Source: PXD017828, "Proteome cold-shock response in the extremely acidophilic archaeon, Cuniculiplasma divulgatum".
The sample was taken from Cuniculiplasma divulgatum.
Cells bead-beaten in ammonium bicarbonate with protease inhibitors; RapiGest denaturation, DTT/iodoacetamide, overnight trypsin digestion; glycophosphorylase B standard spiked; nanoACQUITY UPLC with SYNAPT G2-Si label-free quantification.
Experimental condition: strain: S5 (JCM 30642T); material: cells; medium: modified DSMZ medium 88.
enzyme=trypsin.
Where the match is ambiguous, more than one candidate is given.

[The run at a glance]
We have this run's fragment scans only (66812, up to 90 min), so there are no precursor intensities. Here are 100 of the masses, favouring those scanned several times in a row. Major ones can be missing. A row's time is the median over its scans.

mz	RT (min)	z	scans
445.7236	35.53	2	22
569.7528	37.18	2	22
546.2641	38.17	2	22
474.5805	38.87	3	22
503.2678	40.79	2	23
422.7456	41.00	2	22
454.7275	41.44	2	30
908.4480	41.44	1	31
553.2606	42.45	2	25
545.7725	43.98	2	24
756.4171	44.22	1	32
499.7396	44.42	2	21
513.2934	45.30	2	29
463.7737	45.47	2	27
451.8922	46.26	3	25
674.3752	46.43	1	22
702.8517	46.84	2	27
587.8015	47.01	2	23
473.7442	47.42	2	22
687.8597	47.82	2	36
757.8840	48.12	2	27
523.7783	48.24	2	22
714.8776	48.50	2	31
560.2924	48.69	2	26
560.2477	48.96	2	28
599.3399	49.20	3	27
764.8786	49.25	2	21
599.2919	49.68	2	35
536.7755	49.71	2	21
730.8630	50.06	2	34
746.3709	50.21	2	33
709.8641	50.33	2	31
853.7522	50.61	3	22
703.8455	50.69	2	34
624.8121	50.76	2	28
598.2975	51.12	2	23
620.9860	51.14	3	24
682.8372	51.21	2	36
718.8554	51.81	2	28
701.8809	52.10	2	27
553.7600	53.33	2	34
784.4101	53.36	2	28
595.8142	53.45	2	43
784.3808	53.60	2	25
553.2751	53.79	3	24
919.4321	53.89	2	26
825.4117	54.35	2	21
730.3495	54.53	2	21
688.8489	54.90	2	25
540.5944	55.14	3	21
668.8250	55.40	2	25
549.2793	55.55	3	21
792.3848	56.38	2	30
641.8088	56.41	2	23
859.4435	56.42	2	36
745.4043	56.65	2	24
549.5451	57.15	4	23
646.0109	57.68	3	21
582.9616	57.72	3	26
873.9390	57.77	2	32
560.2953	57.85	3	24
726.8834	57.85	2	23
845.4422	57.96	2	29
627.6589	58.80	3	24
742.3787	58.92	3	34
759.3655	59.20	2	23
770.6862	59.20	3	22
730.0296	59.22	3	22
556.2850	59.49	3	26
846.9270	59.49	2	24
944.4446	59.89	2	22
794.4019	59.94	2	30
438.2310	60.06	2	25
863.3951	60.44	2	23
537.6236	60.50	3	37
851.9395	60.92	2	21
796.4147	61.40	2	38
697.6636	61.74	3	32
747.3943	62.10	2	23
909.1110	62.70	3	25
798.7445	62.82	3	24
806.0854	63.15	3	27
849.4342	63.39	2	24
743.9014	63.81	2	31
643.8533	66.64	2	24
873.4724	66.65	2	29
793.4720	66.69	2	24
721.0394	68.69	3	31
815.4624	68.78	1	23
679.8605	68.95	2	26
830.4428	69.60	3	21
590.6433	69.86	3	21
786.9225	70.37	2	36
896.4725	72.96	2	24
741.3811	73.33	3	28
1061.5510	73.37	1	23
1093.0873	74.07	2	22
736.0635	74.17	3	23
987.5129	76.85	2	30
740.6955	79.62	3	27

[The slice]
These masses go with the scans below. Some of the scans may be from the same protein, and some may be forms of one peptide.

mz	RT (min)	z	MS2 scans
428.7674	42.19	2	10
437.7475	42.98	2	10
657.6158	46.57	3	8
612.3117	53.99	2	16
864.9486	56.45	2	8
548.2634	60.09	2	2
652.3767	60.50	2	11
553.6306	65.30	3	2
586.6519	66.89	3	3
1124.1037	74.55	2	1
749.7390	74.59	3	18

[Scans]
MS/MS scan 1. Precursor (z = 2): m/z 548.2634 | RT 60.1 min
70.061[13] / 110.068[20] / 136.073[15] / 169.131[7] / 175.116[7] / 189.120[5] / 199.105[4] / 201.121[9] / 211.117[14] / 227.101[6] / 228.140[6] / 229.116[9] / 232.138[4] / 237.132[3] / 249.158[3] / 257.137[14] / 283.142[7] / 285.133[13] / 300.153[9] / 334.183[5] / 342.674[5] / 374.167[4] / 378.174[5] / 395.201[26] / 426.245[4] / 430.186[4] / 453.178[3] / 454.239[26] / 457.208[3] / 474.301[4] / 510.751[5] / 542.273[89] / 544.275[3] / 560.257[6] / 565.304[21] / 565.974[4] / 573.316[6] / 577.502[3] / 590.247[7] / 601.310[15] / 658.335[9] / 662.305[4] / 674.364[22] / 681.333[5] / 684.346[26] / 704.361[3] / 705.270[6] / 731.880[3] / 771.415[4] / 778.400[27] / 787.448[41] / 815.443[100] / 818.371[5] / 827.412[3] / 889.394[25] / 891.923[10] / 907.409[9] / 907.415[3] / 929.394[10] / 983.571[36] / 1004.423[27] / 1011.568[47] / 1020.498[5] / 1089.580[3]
Identified fragments: 189.120 [y2 +LG], 229.116 [b2 +ID], 300.153 [b3 +A], 907.409 [b8], 1020.498 [b9 +L], 889.394 [b8-18], 201.121 [a2], 136.073 [Imm-Y]
Best match: IDALDYSELG
Confidence: possible, 40%
Alternative assignments: anything else - possible, 60%
From: Transcriptional regulator (CPM_0496, A0A1N5TCG3), if the peptide is right

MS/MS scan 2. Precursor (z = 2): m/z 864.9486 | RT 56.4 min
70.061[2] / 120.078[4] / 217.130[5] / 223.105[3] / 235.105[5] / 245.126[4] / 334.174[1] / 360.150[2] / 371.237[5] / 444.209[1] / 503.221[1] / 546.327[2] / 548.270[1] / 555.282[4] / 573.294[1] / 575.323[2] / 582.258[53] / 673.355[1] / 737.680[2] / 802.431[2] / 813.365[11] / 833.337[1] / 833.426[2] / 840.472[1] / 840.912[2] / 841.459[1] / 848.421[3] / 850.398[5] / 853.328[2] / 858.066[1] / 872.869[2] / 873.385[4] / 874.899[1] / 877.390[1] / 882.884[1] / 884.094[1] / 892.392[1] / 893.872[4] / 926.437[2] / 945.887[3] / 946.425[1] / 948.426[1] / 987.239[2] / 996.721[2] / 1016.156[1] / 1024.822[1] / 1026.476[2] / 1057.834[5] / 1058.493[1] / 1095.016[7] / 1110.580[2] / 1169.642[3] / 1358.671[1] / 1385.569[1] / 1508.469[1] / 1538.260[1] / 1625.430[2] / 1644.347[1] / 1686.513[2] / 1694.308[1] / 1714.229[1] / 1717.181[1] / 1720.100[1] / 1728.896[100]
Identified fragments: 371.237 [y3 +PVR], 840.472 [y7], 1169.642 [y10 +LTD], 235.105 [b2 +SF], 334.174 [b3 +V], 673.355 [b6 +PEL], 1358.671 [b12], 1728.896 [prec]
Best match: SFVPELTDQQNVPVR
Confidence: probable, 90%
From: Uncharacterized protein (CSP5_1156, A0A1N5V023)

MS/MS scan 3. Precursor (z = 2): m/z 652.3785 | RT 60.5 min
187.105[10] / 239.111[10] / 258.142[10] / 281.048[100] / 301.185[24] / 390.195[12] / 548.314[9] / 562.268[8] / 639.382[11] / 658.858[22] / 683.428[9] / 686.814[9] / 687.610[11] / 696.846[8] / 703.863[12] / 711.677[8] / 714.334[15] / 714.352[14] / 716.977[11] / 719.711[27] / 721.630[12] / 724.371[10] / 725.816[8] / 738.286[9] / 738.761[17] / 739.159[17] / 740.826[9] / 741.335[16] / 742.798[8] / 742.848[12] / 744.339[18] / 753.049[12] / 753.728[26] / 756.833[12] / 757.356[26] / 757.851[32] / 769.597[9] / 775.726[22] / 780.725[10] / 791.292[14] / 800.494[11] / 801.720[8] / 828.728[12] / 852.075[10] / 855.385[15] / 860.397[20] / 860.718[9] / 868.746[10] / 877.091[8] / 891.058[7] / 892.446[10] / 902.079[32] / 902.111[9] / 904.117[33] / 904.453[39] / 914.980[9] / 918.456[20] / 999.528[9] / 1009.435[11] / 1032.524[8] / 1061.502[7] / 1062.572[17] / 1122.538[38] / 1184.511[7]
Identified fragments: 301.185 [y3 +PGK], 800.494 [y8], 187.105 [b2 +SV], 258.142 [b3 +A]
Best match: SVAFVLVSTVPGK
Confidence: probable, 90%
From: Transcriptional regulator (CPM_0496, A0A1N5TCG3)

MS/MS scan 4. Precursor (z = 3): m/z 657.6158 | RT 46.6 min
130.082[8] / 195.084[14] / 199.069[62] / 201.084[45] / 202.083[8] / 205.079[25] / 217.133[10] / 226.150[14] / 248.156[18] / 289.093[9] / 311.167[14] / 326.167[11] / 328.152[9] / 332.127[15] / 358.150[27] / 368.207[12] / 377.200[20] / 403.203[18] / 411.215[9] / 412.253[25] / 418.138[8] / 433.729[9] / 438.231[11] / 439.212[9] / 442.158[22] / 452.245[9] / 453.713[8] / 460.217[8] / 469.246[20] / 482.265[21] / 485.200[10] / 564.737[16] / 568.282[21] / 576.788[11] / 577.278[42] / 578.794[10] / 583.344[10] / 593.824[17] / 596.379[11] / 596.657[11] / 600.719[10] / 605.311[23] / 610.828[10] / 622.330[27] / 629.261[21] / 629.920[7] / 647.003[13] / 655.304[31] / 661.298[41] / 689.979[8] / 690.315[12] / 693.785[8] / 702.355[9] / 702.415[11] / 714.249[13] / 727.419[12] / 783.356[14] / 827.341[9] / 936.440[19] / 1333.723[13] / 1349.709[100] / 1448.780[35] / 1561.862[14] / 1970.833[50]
Identified fragments: none made
Best match: unidentified

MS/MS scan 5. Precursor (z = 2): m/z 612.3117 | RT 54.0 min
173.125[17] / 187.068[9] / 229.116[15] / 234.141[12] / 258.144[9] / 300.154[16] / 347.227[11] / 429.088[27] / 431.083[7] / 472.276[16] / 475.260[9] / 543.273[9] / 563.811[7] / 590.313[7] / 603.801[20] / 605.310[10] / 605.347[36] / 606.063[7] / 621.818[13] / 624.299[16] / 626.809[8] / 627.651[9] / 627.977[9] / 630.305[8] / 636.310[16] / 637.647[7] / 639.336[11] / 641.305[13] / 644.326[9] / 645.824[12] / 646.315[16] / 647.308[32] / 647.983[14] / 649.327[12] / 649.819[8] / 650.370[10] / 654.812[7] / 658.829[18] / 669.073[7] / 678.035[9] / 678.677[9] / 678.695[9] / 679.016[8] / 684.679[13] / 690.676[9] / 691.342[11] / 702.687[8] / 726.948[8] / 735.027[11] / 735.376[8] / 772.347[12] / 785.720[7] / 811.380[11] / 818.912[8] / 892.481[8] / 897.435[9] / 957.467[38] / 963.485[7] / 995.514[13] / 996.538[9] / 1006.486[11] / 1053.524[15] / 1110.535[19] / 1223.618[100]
Identified fragments: 811.380 [y7], 995.514 [y9 +AL], 1110.535 [y10 +D], 229.116 [b2 +ID], 300.154 [b3 +A], 691.342 [b6 +LDY], 258.144 [y5-18^2+], 603.801 [prec-17^2+], 1223.618 [prec]
Best match: IDALDYSELGK
Confidence: probable, 90%
From: Transcriptional regulator (CPM_0496, A0A1N5TCG3)

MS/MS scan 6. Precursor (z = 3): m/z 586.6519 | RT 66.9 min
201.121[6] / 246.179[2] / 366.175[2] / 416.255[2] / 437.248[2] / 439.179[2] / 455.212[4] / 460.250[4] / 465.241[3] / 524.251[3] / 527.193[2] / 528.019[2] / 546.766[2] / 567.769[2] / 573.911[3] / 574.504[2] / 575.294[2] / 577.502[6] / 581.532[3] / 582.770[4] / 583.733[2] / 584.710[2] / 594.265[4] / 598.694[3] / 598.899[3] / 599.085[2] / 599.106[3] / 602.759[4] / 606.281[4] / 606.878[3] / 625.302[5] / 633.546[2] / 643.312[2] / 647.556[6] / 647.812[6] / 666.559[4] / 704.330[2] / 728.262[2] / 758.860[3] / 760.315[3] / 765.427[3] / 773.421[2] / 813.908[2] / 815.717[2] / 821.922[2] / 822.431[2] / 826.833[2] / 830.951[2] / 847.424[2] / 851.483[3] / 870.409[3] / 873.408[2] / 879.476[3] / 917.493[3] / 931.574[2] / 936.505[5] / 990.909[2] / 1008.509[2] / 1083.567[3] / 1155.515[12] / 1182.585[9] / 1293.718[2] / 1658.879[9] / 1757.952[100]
Identified fragments: 246.179 [y2 +VK], 936.505 [y8], 1083.567 [y9 +F], 1293.718 [y11 +PL], 765.427 [y13^2+ +VH], 1658.879 [y14 +E], 465.241 [b4], 879.476 [b8], 1008.509 [b9 +E], 460.250 [y8-17^2+], 201.121 [a2], 437.248 [a4], 851.483 [a8], 1757.952 [prec]
Best match: VEVHPLFGEYDLIVK
Confidence: probable, 85%
Alternative assignments: anything else - unlikely, 15%
From: Transcriptional regulator (CPM_0496, A0A1N5TCG3)

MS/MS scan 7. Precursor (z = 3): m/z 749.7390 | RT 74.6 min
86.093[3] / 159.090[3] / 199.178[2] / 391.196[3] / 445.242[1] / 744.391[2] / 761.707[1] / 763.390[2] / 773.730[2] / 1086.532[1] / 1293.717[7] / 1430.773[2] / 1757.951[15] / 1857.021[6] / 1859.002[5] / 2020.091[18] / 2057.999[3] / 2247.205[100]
Identified fragments: 1293.717 [y11], 1430.773 [y12 +H], 1757.951 [y15 +VEV], 1857.021 [y16 +V], 2020.091 [y17 +Y], 391.196 [b3 +INY], 2247.205 [prec]
Best match: INYVVEVHPLFGEYDLIVK
Confidence: probable, 90%
From: Transcriptional regulator (CPM_0496, A0A1N5TCG3)

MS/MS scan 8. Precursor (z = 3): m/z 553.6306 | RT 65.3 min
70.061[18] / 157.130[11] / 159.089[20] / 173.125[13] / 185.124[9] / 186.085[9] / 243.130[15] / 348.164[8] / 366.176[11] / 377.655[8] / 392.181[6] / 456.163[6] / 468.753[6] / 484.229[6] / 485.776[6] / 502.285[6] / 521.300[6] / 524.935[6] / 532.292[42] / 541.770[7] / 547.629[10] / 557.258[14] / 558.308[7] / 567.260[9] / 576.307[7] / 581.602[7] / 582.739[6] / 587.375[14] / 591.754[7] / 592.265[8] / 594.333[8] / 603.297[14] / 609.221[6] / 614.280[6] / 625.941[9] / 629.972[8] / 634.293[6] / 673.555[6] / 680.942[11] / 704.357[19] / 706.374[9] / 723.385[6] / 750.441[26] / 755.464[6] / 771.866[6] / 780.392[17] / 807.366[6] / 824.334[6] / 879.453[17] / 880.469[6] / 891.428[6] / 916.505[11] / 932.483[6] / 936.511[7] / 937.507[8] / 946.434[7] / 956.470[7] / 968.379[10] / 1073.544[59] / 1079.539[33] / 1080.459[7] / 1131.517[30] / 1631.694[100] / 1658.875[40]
Identified fragments: 587.375 [y5], 750.441 [y6 +Y], 936.511 [y8 +GE], 468.753 [y8^2+], 366.176 [b3 +EVH], 576.307 [b5 +PL], 723.385 [b6 +F], 780.392 [b7 +G], 348.164 [b3-18], 558.308 [b5-18], 891.428 [b8-18], 547.629 [prec-18^3+], 1658.875 [prec], 937.507 [y8 isotope]
Best match: EVHPLFGEYDLIVK
Confidence: probable, 85%
Alternative assignments: anything else - unlikely, 15%
From: Transcriptional regulator (CPM_0496, A0A1N5TCG3)

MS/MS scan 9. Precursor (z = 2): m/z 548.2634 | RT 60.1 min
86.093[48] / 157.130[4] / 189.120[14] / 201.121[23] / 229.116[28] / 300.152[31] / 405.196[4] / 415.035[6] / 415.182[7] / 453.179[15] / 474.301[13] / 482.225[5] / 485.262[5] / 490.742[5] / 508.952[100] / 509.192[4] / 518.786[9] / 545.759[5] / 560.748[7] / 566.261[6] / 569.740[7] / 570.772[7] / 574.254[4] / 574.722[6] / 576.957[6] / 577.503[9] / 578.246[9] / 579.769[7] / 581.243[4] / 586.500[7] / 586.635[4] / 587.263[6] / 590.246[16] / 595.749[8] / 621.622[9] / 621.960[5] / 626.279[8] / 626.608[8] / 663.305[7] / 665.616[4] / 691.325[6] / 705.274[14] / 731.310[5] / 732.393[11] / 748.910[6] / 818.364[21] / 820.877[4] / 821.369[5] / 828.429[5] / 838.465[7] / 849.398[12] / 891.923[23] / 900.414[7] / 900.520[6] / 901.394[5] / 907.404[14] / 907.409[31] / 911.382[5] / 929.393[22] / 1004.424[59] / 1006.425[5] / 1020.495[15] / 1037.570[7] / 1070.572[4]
Identified fragments: 189.120 [y2 +LG], 405.196 [y4 +SE], 229.116 [b2 +ID], 300.152 [b3 +A], 691.325 [b6 +LDY], 907.404 [b8 +SE], 1020.495 [b9 +L], 849.398 [y8-18], 201.121 [a2], 86.093 [Imm-L/I]
Best match: IDALDYSELG
Confidence: confident, 98%
From: Transcriptional regulator (CPM_0496, A0A1N5TCG3)

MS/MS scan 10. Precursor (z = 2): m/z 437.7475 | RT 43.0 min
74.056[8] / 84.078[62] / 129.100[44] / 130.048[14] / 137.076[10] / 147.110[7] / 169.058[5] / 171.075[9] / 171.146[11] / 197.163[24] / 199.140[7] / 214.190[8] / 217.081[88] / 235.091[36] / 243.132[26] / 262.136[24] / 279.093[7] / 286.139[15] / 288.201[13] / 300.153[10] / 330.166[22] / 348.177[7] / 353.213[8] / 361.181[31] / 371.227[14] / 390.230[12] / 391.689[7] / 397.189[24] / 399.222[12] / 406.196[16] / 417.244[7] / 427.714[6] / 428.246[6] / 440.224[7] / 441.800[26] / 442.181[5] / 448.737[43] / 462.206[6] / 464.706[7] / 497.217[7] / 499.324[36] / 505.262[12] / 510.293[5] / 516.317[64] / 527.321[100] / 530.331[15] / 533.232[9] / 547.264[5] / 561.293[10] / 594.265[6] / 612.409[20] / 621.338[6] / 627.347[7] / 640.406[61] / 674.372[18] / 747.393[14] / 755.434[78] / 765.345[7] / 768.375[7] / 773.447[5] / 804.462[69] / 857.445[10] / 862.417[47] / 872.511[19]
Identified fragments: 235.091 [y2 +DT], 348.177 [y3 +I], 371.227 [b3 +KIE], 428.246 [b4 +G], 527.321 [b5 +V], 640.406 [b6 +I], 755.434 [b7 +D], 217.081 [y2-18], 330.166 [y3-18], 353.213 [b3-18], 510.293 [b5-17], 214.190 [a2], 499.324 [a5], 612.409 [a6], 286.139 [int(EGV)], 300.153 [int(IEG)], 399.222 [int(IEGV)]
Best match: KIEGVIDT
Confidence: probable, 95%
From: Transcriptional regulator (CPM_0496, A0A1N5TCG3)

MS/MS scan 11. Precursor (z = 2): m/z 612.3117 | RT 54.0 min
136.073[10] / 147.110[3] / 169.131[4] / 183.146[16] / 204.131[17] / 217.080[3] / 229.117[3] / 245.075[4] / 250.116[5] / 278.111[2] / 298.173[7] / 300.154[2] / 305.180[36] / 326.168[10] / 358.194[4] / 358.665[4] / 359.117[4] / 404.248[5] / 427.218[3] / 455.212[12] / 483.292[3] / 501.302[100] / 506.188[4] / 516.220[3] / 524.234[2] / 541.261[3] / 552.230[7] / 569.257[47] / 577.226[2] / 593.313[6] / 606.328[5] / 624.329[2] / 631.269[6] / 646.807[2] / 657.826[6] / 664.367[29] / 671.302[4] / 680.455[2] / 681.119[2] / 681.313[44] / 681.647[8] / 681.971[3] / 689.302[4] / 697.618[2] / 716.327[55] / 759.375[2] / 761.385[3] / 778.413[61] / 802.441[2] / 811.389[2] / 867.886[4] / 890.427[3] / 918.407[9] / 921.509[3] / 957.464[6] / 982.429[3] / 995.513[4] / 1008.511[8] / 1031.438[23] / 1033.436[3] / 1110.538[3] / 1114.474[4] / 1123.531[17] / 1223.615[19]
The same precursor as scan 5 and at about the same time. The peaks in common include scan 5's b2, b3, y7, y9 and y10.
Identified fragments: 147.110 [y1 +K], 204.131 [y2 +G], 811.389 [y7], 995.513 [y9 +AL], 1110.538 [y10 +D], 229.117 [b2 +ID], 300.154 [b3 +A], 1223.615 [prec], 136.073 [Imm-Y]
Best match: IDALDYSELGK
Confidence: probable, 90%
From: Transcriptional regulator (CPM_0496, A0A1N5TCG3)

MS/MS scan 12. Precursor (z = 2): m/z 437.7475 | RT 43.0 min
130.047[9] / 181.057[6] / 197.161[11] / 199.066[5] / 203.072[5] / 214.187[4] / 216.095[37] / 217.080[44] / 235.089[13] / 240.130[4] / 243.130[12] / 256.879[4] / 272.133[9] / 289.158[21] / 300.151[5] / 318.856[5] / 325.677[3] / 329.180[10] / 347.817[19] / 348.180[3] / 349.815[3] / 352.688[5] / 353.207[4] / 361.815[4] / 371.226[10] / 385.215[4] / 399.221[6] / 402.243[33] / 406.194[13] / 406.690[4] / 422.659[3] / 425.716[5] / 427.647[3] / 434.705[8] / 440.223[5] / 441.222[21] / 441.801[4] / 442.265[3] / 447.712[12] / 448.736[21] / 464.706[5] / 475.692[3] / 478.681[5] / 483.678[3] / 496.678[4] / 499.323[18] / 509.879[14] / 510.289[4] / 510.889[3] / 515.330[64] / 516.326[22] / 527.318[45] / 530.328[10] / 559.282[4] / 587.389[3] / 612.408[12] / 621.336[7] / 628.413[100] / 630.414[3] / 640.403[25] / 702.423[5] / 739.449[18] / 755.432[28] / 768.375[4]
Identified fragments: none made
Best match: no confident match

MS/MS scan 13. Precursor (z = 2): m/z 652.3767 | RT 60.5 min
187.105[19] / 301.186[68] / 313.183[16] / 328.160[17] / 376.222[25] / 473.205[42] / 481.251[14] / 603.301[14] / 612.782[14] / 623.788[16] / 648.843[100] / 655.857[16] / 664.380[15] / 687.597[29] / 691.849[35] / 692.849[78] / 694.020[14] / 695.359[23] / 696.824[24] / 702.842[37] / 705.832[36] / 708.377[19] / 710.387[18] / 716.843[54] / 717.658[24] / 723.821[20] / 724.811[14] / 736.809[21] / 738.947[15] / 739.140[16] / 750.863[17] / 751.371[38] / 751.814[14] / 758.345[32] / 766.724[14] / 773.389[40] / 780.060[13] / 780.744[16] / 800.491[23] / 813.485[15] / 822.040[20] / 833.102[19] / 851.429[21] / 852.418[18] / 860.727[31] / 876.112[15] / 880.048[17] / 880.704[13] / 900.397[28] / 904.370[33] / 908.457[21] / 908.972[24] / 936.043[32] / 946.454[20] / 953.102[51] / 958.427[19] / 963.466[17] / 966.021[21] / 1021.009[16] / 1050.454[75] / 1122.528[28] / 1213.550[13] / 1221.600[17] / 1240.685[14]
Same precursor as scan 3 and at about the same time. The peaks in common include scan 3's b2, y3 and y8.
Identified fragments: 301.186 [y3 +PGK], 800.491 [y8], 187.105 [b2 +SV]
Best match: SVAFVLVSTVPGK
Confidence: probable, 90%
From: Transcriptional regulator (CPM_0496, A0A1N5TCG3)

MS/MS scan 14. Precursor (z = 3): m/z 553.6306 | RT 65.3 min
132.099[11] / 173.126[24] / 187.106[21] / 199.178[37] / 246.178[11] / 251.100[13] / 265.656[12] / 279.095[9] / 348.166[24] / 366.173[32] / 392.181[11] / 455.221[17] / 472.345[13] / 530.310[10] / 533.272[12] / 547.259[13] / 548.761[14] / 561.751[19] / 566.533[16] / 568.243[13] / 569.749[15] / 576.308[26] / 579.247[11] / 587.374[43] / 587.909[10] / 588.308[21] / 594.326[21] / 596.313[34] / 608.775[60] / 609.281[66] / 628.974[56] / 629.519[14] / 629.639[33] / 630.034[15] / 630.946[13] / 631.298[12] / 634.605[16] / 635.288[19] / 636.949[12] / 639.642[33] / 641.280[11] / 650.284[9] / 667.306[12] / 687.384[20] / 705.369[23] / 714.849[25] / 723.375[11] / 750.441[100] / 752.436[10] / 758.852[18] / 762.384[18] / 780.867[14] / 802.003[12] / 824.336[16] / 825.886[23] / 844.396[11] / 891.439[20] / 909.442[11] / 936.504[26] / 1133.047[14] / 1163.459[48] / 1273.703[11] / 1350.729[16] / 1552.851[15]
Same precursor as scan 8 and at about the same time. Shared peaks include scan 8's b3, b5, b6, y5, y6 and y8.
Identified fragments: 246.178 [y2 +VK], 472.345 [y4 +LI], 587.374 [y5 +D], 750.441 [y6 +Y], 936.504 [y8 +GE], 366.173 [b3 +EVH], 576.308 [b5 +PL], 723.375 [b6 +F], 909.442 [b8 +GE], 455.221 [b8^2+], 533.272 [y9-18^2+], 348.166 [b3-18], 705.369 [b6-18], 762.384 [b7-18], 891.439 [b8-18], 392.181 [int(YDL)]
Best match: EVHPLFGEYDLIVK
Confidence: confident, 99%
From: Transcriptional regulator (CPM_0496, A0A1N5TCG3)

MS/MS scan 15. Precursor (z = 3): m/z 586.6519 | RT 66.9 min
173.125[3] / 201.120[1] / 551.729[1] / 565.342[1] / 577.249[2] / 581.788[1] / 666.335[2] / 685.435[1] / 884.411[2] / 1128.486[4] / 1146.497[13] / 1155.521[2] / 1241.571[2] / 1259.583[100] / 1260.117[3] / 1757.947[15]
Identified fragments: none made
Best match: no confident match

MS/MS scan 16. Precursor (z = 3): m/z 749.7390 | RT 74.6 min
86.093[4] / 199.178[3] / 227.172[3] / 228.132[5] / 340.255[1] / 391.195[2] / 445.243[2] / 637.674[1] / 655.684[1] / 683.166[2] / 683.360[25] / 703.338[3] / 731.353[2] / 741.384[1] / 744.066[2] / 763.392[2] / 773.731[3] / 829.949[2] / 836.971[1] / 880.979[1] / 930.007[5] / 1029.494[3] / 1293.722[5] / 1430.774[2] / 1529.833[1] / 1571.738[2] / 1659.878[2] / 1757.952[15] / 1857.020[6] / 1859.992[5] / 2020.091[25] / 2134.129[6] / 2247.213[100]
The same precursor as scan 7 and at about the same time. Shared peaks include scan 7's b3, y11, y12, y15, y16 and y17.
Identified fragments: 1293.722 [y11], 1430.774 [y12 +H], 1529.833 [y13 +V], 829.949 [y14^2+ +E], 1757.952 [y15 +V], 1857.020 [y16 +V], 2020.091 [y17 +Y], 2134.129 [y18 +N], 228.132 [b2 +IN], 391.195 [b3 +Y], 744.066 [prec-17^3+], 2247.213 [prec]
Best match: INYVVEVHPLFGEYDLIVK
Confidence: probable, 90%
From: Transcriptional regulator (CPM_0496, A0A1N5TCG3)

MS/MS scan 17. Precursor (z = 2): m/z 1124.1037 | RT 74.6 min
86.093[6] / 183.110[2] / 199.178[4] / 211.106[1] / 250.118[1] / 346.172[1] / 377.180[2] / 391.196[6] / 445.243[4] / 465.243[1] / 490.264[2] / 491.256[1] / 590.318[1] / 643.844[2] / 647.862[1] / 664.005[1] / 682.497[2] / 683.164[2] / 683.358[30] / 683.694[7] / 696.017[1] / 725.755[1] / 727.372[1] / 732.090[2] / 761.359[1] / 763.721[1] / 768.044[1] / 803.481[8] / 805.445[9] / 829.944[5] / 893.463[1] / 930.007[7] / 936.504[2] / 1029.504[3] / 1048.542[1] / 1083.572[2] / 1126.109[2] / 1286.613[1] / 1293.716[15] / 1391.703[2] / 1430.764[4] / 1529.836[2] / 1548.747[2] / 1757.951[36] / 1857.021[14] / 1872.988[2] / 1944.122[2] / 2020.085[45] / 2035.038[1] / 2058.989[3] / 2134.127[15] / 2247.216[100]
The same neutral mass as scan 7, at another charge and at about the same time. Recurring here: scan 7's b3, y11, y12, y15, y16 and y17.
Identified fragments: 936.504 [y8], 1083.572 [y9 +F], 1293.716 [y11 +PL], 1430.764 [y12 +H], 1529.836 [y13 +V], 829.944 [y14^2+ +E], 1757.951 [y15 +V], 1857.021 [y16 +V], 2020.085 [y17 +Y], 2134.127 [y18 +N], 391.196 [b3 +INY], 490.264 [b4 +V], 590.318 [y10-17^2+], 211.106 [b2-17], 2247.216 [prec], 377.180 [int(NYV)], 465.243 [int(VEVH)]
Best match: INYVVEVHPLFGEYDLIVK
Confidence: confident, 99%
From: Transcriptional regulator (CPM_0496, A0A1N5TCG3)

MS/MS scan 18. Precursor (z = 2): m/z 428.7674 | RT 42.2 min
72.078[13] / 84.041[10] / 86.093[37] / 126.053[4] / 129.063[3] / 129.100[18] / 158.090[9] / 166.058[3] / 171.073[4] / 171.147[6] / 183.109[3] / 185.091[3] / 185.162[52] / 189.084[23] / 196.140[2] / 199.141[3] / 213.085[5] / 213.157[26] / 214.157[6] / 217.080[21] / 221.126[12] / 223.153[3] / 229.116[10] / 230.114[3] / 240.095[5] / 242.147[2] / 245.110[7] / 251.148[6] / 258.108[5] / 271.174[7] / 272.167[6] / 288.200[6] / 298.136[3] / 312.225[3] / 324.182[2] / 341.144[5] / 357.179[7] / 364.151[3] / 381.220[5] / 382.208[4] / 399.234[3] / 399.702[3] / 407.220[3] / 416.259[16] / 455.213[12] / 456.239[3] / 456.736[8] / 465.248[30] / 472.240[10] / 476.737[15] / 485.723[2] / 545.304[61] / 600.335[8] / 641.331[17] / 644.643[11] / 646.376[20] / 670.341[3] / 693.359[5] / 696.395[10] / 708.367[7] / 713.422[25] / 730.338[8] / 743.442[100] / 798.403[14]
Identified fragments: 288.200 [y2 +IR], 416.259 [y3 +Q], 545.304 [y4 +E], 743.442 [y6 +VV], 213.157 [b2 +IV], 312.225 [b3 +V], 158.090 [y1-17], 271.174 [y2-17], 399.234 [y3-17], 185.162 [a2], 171.147 [int(VV-28)], 199.141 [int(VV)], 229.116 [int(VE)], 240.095 [int(EQ-18)], 242.147 [int(QI)], 258.108 [int(EQ)], 456.239 [int(VVEQ)], 72.078 [Imm-V], 86.093 [Imm-L/I]
Best match: IVVEQIR
Confidence: likely, 70%
Alternative assignments: anything else - unlikely, 30%
From: Transcriptional regulator (CPM_0496, A0A1N5TCG3), if the peptide is right

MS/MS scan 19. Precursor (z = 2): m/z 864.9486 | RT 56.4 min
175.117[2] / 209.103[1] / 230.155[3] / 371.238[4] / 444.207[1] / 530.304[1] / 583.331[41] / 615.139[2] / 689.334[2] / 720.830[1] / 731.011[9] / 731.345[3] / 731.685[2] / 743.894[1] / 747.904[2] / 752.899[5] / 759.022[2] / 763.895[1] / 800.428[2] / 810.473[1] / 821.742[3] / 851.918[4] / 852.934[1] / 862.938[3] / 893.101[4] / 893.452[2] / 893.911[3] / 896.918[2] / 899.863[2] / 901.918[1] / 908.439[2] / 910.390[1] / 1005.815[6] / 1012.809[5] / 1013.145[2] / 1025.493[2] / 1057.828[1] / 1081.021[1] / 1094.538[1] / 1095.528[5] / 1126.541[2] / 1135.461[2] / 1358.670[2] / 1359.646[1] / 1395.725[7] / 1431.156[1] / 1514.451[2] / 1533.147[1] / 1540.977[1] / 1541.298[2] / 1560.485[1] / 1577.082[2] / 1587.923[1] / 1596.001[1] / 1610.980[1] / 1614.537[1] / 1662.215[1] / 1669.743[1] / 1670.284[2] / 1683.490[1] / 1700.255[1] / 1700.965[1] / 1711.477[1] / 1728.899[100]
Identified fragments: 175.117 [y1 +R], 371.238 [y3 +PV], 1395.725 [y12], 747.904 [y13^2+ +V], 1358.670 [b12], 1728.899 [prec]
Best match: SFVPELTDQQNVPVR
Confidence: probable, 90%
From: Uncharacterized protein (CSP5_1156, A0A1N5V023)

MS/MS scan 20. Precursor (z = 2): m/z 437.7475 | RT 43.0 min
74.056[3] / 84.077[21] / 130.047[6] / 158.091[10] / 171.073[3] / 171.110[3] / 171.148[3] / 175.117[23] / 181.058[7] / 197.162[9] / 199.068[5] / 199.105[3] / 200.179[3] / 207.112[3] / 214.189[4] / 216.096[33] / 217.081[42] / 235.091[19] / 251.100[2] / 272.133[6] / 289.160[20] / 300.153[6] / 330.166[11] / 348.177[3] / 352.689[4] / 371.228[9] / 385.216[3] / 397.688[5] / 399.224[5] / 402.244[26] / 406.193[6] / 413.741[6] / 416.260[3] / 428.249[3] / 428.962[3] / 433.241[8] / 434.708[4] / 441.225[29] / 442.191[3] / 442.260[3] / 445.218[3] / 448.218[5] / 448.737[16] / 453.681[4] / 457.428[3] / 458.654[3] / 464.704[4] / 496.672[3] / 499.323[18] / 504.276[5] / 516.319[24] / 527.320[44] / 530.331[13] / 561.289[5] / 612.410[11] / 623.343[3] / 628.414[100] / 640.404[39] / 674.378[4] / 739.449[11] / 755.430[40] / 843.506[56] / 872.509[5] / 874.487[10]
The same precursor as scan 10 and at about the same time. Shared peaks include scan 10's b3, b4, b5, b6, b7, y2 and y3.
Identified fragments: 235.091 [y2 +DT], 348.177 [y3 +I], 371.228 [b3 +KIE], 428.249 [b4 +G], 527.320 [b5 +V], 640.404 [b6 +I], 755.430 [b7 +D], 217.081 [y2-18], 330.166 [y3-18], 214.189 [a2], 499.323 [a5], 612.410 [a6], 874.487 [prec], 300.153 [int(IEG)], 399.224 [int(IEGV)]
Best match: KIEGVIDT
Confidence: probable, 95%
From: Transcriptional regulator (CPM_0496, A0A1N5TCG3)

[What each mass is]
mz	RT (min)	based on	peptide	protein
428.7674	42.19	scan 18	IVVEQIR (uncertain)	Transcriptional regulator (A0A1N5TCG3), if the peptide is right
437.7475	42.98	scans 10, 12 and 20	KIEGVIDT	Transcriptional regulator (A0A1N5TCG3)
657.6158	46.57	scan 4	not assigned	-
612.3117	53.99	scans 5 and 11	IDALDYSELGK	Transcriptional regulator (A0A1N5TCG3)
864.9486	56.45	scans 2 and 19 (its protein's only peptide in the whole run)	SFVPELTDQQNVPVR	Uncharacterized protein (A0A1N5V023) (rests on one peptide)
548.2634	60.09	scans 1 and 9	IDALDYSELG	Transcriptional regulator (A0A1N5TCG3)
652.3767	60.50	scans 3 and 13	SVAFVLVSTVPGK	Transcriptional regulator (A0A1N5TCG3)
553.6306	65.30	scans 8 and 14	EVHPLFGEYDLIVK	Transcriptional regulator (A0A1N5TCG3)
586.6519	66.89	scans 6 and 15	VEVHPLFGEYDLIVK	Transcriptional regulator (A0A1N5TCG3)
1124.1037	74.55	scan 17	INYVVEVHPLFGEYDLIVK	Transcriptional regulator (A0A1N5TCG3)
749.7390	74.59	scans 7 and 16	INYVVEVHPLFGEYDLIVK	Transcriptional regulator (A0A1N5TCG3)

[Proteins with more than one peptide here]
- Scans 3, 5, 6, 7, 8, 9, 10, 11, 13, 14, 16, 17 and 20: 7 peptides of Transcriptional regulator (CPM_0496, A0A1N5TCG3). These scans cover residues 2-14, 25-54 and 62-69 of its 77 residues. Scans 1 and 18 may belong here too.